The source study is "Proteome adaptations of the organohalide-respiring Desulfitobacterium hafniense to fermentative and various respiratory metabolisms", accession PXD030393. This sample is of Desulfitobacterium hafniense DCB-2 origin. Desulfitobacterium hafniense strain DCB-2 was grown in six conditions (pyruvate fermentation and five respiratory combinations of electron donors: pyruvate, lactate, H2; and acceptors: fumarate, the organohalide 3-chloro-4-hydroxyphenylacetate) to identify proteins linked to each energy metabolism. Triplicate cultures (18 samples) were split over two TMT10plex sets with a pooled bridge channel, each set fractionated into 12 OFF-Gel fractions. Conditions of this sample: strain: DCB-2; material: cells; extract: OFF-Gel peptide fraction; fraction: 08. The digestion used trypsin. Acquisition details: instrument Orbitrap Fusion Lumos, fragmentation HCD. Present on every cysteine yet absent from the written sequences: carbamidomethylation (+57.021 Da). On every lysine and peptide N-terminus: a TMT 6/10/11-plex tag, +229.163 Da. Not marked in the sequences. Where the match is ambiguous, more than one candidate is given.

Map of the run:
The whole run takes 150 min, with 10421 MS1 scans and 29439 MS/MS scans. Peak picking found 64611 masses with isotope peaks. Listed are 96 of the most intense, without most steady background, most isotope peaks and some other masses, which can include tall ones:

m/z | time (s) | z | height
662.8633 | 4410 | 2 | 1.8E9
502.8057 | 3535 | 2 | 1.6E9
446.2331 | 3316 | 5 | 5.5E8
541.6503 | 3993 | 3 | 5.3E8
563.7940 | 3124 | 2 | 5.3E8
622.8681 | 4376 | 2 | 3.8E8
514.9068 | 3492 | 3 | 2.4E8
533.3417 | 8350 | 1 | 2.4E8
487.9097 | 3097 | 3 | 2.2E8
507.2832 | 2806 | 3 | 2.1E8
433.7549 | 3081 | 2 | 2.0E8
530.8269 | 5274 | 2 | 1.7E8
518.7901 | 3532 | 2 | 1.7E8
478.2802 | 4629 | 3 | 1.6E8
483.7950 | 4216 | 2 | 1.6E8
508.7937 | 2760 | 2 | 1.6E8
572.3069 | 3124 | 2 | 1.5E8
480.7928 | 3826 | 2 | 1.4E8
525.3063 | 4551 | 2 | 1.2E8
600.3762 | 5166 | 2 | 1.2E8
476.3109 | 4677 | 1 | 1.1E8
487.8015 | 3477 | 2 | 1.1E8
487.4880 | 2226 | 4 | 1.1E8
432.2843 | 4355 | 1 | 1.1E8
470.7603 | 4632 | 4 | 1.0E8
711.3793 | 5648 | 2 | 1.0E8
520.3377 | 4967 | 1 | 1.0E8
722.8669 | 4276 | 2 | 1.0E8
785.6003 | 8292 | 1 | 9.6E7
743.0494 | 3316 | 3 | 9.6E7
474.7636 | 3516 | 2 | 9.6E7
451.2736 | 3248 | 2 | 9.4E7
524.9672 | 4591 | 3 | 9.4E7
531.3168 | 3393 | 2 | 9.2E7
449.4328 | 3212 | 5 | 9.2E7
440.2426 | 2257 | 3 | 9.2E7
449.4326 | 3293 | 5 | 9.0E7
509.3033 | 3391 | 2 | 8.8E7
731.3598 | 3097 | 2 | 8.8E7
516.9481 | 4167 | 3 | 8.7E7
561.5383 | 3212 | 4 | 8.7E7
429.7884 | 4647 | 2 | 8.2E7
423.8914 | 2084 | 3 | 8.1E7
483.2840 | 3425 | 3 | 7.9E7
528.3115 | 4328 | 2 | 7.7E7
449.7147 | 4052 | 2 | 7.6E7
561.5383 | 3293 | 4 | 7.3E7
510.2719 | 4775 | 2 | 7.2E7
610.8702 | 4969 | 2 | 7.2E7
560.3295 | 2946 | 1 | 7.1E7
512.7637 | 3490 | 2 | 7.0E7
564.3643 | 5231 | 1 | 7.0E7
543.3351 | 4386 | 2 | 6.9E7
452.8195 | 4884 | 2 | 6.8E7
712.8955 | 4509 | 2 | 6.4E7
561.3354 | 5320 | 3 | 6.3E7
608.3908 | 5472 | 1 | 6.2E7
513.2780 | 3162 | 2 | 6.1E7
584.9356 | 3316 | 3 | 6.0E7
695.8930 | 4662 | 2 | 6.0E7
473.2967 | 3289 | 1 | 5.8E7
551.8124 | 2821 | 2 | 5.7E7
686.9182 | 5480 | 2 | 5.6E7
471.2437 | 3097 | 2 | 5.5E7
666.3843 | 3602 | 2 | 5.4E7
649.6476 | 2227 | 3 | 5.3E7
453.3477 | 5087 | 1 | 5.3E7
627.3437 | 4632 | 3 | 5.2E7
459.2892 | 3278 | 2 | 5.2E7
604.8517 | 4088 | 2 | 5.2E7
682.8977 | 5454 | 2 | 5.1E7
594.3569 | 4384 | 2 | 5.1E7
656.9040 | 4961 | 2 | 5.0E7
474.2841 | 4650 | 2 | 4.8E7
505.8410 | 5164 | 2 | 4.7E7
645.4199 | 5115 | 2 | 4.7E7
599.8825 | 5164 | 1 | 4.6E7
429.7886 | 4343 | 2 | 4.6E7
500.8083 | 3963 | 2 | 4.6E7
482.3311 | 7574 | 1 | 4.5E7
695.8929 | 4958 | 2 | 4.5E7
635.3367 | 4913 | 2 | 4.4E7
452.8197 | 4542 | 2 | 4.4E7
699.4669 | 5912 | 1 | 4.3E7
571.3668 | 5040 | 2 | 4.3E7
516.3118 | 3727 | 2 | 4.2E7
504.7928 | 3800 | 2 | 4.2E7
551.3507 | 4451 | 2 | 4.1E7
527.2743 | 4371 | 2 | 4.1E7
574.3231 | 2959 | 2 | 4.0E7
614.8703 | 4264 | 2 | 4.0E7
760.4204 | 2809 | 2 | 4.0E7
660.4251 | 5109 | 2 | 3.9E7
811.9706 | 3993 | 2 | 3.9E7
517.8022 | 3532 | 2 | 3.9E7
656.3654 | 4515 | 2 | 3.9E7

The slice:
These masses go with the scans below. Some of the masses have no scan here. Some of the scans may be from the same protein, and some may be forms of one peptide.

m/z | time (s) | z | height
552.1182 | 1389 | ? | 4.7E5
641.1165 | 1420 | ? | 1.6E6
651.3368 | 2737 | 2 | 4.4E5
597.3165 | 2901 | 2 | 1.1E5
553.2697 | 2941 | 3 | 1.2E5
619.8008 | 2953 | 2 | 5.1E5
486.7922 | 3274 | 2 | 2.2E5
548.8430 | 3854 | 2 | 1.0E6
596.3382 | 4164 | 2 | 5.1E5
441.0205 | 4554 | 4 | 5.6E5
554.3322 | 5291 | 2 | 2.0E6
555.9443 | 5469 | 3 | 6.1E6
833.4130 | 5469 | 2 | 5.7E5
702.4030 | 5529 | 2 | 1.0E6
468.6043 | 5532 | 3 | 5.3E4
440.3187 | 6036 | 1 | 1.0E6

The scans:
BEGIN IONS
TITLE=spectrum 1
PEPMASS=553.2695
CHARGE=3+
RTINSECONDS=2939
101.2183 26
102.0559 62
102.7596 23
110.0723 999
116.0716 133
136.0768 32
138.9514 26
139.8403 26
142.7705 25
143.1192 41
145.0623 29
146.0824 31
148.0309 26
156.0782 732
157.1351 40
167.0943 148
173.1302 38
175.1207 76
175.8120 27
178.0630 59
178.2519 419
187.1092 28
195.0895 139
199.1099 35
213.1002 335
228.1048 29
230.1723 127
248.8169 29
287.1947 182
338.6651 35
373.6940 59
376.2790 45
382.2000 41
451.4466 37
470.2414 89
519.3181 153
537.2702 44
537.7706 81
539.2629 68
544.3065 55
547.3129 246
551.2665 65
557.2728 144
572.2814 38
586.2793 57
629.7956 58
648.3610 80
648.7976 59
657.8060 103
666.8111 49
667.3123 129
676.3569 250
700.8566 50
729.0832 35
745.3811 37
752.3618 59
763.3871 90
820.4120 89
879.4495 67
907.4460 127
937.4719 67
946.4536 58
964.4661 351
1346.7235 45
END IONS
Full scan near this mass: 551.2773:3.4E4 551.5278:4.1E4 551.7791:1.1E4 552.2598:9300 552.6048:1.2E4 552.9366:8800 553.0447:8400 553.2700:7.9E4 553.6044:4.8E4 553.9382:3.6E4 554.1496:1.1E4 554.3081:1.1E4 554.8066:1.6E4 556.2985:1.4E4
Ion assignments:
156.0782: y1
213.1002: y2
470.2414: y5
557.2728: y6
287.1947: b1
547.3129: b3
676.3569: b4
763.3871: b5
820.4120: b6
907.4460: b7
964.4661: b8
551.2665: b9++
666.8111: b12++
195.0895: y2-H2O
539.2629: y6-H2O
338.6651: y7-H2O++
745.3811: b5-H2O
946.4536: b8-H2O
657.8060: b12-H2O++
519.3181: a3
648.3610: a4
879.4495: a7
145.0623: internal SG
102.0559: Imm-E
110.0723: Imm-H
136.0768: Imm-Y
230.1723: tag ion
Peptide: GPYESGSGHSSGLGH - 99%

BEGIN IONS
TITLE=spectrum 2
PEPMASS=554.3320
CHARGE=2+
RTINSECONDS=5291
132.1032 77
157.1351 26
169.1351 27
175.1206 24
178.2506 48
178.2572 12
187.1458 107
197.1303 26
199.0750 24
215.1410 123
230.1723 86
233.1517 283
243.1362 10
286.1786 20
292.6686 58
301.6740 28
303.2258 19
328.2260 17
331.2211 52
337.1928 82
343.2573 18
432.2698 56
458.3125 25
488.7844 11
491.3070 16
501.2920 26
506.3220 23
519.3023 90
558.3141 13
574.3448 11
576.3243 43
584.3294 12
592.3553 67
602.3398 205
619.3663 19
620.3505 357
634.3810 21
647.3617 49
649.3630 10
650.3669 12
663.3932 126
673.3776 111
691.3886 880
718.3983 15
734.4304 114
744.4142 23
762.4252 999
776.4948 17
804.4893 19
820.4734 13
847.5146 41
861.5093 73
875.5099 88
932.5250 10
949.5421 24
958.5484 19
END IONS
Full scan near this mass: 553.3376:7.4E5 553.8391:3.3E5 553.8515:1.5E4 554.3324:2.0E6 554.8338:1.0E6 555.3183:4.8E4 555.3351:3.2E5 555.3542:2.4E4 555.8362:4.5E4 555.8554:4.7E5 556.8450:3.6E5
Ion assignments:
132.1032: y1
233.1517: y2
331.2211: b1
432.2698: b2
519.3023: b3
620.3505: b4
691.3886: b5
762.4252: b6
875.5099: b7
215.1410: y2-H2O
328.2260: y3-H2O
501.2920: b3-H2O
602.3398: b4-H2O
673.3776: b5-H2O
744.4142: b6-H2O
958.5484: b8-H2O
303.2258: a1
491.3070: a3
592.3553: a4
663.3932: a5
734.4304: a6
847.5146: a7
286.1786: internal AIT
230.1723: tag ion
Peptide: TTSTAAITL - 99%

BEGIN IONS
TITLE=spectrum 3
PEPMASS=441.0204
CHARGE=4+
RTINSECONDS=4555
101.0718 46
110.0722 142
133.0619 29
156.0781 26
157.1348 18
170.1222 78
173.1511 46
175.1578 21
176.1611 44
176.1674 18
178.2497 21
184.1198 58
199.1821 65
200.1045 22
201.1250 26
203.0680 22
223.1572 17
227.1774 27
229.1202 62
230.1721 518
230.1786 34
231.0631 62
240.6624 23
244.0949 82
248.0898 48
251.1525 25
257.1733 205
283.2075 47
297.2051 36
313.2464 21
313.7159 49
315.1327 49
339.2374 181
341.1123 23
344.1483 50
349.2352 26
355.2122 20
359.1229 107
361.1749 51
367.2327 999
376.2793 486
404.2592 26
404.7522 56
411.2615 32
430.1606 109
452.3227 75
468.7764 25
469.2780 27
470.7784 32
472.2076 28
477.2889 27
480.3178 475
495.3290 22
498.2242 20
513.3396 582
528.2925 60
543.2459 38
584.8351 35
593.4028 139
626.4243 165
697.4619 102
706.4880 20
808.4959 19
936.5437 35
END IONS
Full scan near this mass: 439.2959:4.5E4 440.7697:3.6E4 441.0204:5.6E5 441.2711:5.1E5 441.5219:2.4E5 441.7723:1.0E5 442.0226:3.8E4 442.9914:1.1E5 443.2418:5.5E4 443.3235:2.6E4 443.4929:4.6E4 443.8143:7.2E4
Ion assignments:
376.2793: y1
513.3396: y2
257.1733: y2++
626.4243: y3
313.7159: y3++
697.4619: y4
349.2352: y4++
470.7784: y6++
528.2925: y7++
584.8351: y8++
367.2327: b1
184.1198: b1++
480.3178: b2
240.6624: b2++
593.4028: b3
297.2051: b3++
706.4880: b4
411.2615: b5++
936.5437: b6
468.7764: b6++
495.3290: y2-H2O
808.4959: y5-NH3
404.7522: y5-NH3++
339.2374: a1
452.3227: a2
199.1821: internal IL-CO
200.1045: internal QA
201.1250: internal LD-CO
203.0680: internal DD-CO
223.1572: internal LH-CO
227.1774: internal IL
229.1202: internal LD
231.0631: internal DD
244.0949: internal DQ
251.1525: internal LH
315.1327: internal DQA
344.1483: internal LDD
359.1229: internal DDQ
430.1606: internal DDQA
472.2076: internal LDDQ
101.0718: Imm-Q
110.0722: Imm-H
230.1721: tag ion
469.2780: b6++ isotope
Peptide: HILLDDQALHK - 99%

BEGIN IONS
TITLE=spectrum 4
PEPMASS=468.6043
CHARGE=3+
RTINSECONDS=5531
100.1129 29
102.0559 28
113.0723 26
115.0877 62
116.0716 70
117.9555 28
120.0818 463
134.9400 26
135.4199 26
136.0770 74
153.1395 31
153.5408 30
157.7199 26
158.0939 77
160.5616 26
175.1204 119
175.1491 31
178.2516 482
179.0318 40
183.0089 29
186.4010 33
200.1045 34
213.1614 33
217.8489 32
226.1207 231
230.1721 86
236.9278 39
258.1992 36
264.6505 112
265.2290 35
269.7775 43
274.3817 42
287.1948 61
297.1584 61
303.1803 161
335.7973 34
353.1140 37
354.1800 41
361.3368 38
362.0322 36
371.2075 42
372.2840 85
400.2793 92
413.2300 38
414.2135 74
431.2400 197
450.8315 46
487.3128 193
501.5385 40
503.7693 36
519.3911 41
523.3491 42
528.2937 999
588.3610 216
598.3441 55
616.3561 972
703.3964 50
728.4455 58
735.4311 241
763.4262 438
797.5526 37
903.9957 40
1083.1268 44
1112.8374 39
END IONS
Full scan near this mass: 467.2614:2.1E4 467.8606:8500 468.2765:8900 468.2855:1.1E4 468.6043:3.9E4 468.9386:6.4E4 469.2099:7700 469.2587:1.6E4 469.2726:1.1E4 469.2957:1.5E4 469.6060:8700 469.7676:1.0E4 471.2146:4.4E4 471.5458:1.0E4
Ion assignments:
175.1204: y1
303.1803: y3
431.2400: y4
528.2937: y5
264.6505: y5++
287.1948: b1
400.2793: b2
487.3128: b3
616.3561: b4
763.4262: b5
158.0939: y1-NH3
413.2300: y4-H2O
414.2135: y4-NH3
598.3441: b4-H2O
372.2840: a2
588.3610: a4
735.4311: a5
200.1045: internal QA
226.1207: internal PQ
297.1584: internal PQA
354.1800: internal PQAG
102.0559: Imm-E
120.0818: Imm-F
230.1721: tag ion
Peptide: GLSEFIPQAGR - 99%

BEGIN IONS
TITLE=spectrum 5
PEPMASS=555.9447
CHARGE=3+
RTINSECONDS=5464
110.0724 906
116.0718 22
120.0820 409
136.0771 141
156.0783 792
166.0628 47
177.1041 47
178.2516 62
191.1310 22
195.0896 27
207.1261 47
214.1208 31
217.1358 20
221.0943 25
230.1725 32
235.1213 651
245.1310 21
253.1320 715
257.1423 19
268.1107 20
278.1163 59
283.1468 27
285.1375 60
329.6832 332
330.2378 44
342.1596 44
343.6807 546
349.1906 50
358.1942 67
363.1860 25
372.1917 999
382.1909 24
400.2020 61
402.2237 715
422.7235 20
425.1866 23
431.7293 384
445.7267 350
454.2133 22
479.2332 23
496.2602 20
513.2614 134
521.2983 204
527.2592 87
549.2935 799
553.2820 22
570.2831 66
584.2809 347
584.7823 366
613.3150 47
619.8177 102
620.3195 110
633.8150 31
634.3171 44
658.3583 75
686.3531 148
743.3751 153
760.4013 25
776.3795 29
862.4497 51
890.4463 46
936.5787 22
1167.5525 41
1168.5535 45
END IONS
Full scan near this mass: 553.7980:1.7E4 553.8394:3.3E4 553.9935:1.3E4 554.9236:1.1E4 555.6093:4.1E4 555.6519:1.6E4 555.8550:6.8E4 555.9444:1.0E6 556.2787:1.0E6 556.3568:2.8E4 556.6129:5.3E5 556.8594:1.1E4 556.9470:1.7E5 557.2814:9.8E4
Ion assignments:
156.0783: y1
253.1320: y2
400.2020: y3
613.3150: y6
776.3795: y7
402.2237: b2
549.2935: b3
686.3531: b4
343.6807: b4++
743.3751: b5
372.1917: b5++
890.4463: b6
445.7267: b6++
527.2592: b7++
1167.5525: b9
584.2809: b9++
633.8150: b10++
235.1213: y2-H2O
382.1909: y3-H2O
363.1860: b5-H2O++
521.2983: a3
658.3583: a4
862.4497: a6
195.0896: internal HG
214.1208: internal GGV
217.1358: internal FP-CO
221.0943: internal YG
245.1310: internal FP
257.1423: internal FH-CO
278.1163: internal YGG
285.1375: internal FH
342.1596: internal FHG
425.1866: internal GFYG
110.0724: Imm-H
120.0820: Imm-F
136.0771: Imm-Y
230.1725: tag ion
584.7823: b9++ isotope
634.3171: b10++ isotope
1168.5535: b9 isotope
Peptide: GDFHGFYGGVFPH - 99%

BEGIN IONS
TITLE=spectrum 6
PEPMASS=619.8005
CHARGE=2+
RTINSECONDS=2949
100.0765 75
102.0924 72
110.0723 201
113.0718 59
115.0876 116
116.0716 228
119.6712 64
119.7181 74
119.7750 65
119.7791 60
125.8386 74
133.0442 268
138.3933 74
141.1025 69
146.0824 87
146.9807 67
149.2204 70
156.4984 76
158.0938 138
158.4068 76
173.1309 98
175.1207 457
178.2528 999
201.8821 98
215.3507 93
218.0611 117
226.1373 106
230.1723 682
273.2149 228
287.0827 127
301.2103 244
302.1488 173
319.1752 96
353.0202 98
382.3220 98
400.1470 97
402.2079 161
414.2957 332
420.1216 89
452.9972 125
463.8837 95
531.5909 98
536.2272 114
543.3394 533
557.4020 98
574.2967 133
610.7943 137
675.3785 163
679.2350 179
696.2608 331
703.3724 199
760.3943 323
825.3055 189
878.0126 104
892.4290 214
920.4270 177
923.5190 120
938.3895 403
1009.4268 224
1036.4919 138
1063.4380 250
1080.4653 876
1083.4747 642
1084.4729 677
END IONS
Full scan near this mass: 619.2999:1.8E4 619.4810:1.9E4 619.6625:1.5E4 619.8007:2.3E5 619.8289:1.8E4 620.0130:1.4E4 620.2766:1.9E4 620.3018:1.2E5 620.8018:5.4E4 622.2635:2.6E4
Ion assignments:
175.1207: y1
319.1752: y3
536.2272: y5
696.2608: y6
825.3055: y7
938.3895: y8
301.2103: b1
414.2957: b2
543.3394: b3
703.3724: b4
760.3943: b5
920.4270: b6
158.0938: y1-NH3
302.1488: y3-NH3
679.2350: y6-NH3
273.2149: a1
675.3785: a4
892.4290: a6
610.7943: prec-H2O++
133.0442: Imm-C(cam)
230.1723: tag ion
Peptide: ALQ[Deamidated]CGCGSR - 99%

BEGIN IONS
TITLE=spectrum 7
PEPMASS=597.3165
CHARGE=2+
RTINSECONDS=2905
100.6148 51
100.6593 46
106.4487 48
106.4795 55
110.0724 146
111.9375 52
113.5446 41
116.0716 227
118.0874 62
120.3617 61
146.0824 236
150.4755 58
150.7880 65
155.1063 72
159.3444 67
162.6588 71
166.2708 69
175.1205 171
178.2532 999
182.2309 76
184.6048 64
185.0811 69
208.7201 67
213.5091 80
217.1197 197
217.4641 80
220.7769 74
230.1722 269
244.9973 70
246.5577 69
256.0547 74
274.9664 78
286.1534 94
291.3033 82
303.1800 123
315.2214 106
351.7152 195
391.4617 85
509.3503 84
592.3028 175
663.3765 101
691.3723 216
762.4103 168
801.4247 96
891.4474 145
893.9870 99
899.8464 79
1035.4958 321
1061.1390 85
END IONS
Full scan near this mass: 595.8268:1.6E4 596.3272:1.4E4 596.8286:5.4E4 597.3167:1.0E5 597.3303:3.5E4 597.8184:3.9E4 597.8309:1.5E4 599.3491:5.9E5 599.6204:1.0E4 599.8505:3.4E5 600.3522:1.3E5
Ion assignments:
175.1205: y1
303.1800: y3
801.4247: y9
592.3028: b4
691.3723: b5
762.4103: b6
891.4474: b7
286.1534: y3-NH3
663.3765: a5
230.1722: tag ion
Peptide: M[Dioxidation]AAGVAEGAR - 90%

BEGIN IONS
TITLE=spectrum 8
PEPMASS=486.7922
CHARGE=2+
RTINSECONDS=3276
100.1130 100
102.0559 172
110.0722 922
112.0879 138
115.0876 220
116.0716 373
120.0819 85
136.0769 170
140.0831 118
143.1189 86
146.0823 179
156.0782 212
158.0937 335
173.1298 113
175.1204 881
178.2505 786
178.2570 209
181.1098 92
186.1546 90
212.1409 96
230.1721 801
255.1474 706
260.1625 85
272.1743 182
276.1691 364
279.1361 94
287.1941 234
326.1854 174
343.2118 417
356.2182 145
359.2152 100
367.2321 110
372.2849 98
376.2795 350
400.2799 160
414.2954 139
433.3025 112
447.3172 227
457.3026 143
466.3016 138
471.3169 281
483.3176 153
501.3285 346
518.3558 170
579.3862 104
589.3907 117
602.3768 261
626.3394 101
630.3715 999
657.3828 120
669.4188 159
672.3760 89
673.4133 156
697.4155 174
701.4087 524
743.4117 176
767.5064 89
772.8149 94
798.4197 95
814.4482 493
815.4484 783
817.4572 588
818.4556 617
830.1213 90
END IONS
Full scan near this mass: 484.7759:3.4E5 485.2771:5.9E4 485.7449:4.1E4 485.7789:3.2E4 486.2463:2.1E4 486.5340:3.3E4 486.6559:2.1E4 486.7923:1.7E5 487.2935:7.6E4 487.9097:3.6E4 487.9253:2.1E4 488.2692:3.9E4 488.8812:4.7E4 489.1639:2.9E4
Ion assignments:
175.1204: y1
272.1743: y2
343.2118: y3
287.1941: b1
400.2799: b2
501.3285: b3
630.3715: b4
701.4087: b5
158.0937: y1-NH3
255.1474: y2-NH3
326.1854: y3-NH3
483.3176: b3-H2O
372.2849: a2
602.3768: a4
673.4133: a5
102.0559: Imm-E
112.0879: Imm-R-NH3
230.1721: tag ion
Peptide: GLTEAPR - 99%

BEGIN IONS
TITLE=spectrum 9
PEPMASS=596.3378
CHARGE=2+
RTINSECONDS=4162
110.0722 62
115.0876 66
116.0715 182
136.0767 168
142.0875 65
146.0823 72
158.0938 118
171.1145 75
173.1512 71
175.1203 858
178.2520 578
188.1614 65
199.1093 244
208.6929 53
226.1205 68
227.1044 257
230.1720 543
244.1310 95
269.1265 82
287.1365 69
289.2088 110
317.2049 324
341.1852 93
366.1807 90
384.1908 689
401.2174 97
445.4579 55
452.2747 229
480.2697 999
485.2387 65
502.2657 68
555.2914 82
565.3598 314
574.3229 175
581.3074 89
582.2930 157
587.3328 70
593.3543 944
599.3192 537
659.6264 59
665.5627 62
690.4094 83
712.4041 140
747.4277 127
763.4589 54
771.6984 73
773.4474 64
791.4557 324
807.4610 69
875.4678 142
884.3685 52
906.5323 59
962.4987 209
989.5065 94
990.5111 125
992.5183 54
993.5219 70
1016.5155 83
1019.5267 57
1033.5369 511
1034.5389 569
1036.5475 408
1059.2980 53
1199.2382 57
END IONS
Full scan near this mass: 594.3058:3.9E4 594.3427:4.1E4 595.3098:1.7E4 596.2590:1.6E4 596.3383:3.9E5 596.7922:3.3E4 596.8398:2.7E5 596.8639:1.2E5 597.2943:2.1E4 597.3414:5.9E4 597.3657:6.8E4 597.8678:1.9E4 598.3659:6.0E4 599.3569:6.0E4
Ion assignments:
175.1203: y1
401.2174: y3
502.2657: y4
599.3192: y5
712.4041: y6
875.4678: y7
317.2049: b1
480.2697: b2
593.3543: b3
690.4094: b4
791.4557: b5
158.0938: y1-NH3
287.1365: y2-NH3
384.1908: y3-NH3
485.2387: y4-NH3
581.3074: y5-H2O
582.2930: y5-NH3
773.4474: b5-H2O
289.2088: a1
452.2747: a2
565.3598: a3
763.4589: a5
587.3328: prec-H2O++
171.1145: internal PT-CO
199.1093: internal PT
227.1044: internal PE
136.0767: Imm-Y
230.1720: tag ion
Peptide: SYIPTPER - 99%

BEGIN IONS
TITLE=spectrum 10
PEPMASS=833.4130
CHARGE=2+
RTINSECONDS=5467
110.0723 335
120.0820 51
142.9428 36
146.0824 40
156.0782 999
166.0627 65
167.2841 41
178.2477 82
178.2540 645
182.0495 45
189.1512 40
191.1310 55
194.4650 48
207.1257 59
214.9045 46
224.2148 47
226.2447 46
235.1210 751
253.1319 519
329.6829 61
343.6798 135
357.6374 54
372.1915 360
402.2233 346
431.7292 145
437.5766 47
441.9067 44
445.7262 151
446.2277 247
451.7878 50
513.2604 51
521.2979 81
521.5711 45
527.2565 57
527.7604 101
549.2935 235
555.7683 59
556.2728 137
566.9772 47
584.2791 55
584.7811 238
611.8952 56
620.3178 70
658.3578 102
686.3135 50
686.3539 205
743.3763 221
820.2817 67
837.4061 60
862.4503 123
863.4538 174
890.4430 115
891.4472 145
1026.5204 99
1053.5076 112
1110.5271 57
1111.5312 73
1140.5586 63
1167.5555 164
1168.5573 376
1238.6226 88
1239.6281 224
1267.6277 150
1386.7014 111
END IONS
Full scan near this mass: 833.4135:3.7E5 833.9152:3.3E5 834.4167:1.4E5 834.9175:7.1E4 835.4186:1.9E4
Same neutral mass as scan 5, in a different charge state and at about the same time. The peaks in common include that scan's b5, b6, b6++, b7++, b9, b9++, y1 and y2.
Ion assignments:
156.0782: y1
253.1319: y2
402.2233: b2
549.2935: b3
686.3539: b4
743.3763: b5
890.4430: b6
445.7262: b6++
1053.5076: b7
527.2565: b7++
1110.5271: b8
555.7683: b8++
1167.5555: b9
584.2791: b9++
235.1210: y2-H2O
521.2979: a3
658.3578: a4
862.4503: a6
110.0723: Imm-H
120.0820: Imm-F
1111.5312: b8 isotope
Peptide: GDFHGFYGGVFPH - 99%

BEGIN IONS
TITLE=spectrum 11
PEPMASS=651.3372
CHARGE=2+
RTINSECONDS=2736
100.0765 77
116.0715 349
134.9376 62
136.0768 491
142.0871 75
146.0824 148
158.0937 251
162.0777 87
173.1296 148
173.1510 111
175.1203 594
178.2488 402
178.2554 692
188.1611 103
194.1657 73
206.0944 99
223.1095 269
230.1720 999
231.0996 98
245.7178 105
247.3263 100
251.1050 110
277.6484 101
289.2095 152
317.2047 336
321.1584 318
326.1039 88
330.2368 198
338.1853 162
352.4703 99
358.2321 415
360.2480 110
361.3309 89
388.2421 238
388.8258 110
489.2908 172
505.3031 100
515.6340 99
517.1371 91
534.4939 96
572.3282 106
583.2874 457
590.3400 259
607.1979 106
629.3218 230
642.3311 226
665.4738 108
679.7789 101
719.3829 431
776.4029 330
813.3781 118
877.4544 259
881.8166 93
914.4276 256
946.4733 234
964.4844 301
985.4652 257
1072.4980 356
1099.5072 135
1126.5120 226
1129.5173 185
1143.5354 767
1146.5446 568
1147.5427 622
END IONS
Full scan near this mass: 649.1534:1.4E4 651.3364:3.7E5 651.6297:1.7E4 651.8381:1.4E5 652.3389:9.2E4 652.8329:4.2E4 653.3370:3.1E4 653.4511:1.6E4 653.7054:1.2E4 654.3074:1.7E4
Ion assignments:
175.1203: y1
338.1853: y2
583.2874: y5
813.3781: y7
914.4276: y8
985.4652: y9
317.2047: b1
388.2421: b2
489.2908: b3
590.3400: b4
719.3829: b5
776.4029: b6
877.4544: b7
964.4844: b8
158.0937: y1-NH3
321.1584: y2-NH3
572.3282: b4-H2O
946.4733: b8-H2O
289.2095: a1
360.2480: a2
642.3311: prec-H2O++
136.0768: Imm-Y
230.1720: tag ion
Peptide: SATTEGTSYR - 99%

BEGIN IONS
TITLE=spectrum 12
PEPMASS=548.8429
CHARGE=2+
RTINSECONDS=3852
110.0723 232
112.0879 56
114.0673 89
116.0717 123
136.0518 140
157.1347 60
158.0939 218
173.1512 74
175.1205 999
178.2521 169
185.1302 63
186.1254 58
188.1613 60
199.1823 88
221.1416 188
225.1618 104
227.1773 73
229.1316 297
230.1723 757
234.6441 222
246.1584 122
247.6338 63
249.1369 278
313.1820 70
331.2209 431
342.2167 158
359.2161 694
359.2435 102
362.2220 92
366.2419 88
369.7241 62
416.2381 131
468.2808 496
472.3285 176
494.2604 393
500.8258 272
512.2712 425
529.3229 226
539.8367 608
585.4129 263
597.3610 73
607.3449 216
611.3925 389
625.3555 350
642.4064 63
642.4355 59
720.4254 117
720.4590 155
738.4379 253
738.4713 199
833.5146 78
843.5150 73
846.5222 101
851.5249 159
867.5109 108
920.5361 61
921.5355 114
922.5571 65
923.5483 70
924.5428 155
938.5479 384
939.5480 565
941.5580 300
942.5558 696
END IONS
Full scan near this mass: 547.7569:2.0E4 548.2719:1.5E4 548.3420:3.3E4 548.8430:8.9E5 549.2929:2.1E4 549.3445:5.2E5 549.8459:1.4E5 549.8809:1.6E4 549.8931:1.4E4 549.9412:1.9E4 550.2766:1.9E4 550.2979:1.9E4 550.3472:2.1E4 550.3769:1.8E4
Ion assignments:
175.1205: y1
246.1584: y2
359.2435: y3
472.3285: y4
585.4129: y5
738.4713: y6
359.2161: b1
512.2712: b2
625.3555: b3
738.4379: b4
369.7241: b4++
851.5249: b5
922.5571: b6
158.0939: y1-NH3
229.1316: y2-NH3
342.2167: y3-NH3
494.2604: b2-H2O
607.3449: b3-H2O
720.4254: b4-H2O
833.5146: b5-H2O
331.2209: a1
597.3610: a3
539.8367: prec-H2O++
157.1347: internal LA-CO
185.1302: internal LA
199.1823: internal IL-CO
227.1773: internal IL
110.0723: Imm-H
112.0879: Imm-R-NH3
230.1723: tag ion
Peptide: EH[Oxidation]ILLAR - 90%

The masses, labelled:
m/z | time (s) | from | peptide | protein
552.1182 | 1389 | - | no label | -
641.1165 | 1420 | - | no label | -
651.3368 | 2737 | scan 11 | SATTEGTSYR | GntR domain protein (B8FWM2)
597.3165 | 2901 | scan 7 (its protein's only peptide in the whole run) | M[Dioxidation]AAGVAEGAR | Flavodoxin (B8FW19) (rests on one peptide)
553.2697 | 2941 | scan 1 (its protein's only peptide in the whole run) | GPYESGSGHSSGLGH | HRNR of Homo sapiens, a contaminant (rests on one peptide)
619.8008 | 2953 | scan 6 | ALQ[Deamidated]CGCGSR | tuf
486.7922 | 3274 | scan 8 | GLTEAPR | tuf
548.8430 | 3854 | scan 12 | EH[Oxidation]ILLAR | tuf
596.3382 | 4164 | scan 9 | SYIPTPER | tuf
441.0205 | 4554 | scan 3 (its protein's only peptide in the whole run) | HILLDDQALHK | Winged helix DNA-binding domain-containing protein (B8FT15) (rests on one peptide)
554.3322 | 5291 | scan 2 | TTSTAAITL | tuf
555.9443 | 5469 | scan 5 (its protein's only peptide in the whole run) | GDFHGFYGGVFPH | Transcriptional regulator, MarR family (B8G0X2) (rests on one peptide)
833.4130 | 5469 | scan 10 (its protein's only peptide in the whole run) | GDFHGFYGGVFPH | Transcriptional regulator, MarR family (B8G0X2) (rests on one peptide)
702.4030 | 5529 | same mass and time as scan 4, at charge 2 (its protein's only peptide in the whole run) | GLSEFIPQAGR | murT (rests on one peptide)
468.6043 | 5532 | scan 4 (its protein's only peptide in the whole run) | GLSEFIPQAGR | murT (rests on one peptide)
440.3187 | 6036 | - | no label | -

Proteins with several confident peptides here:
- Scans 2, 6, 8, 9 and 12: 5 peptides of Elongation factor Tu (tuf, B8G1W4). These scans cover residues 26-34, 118-124, 178-186, 203-210 and 252-258 of its 400 residues.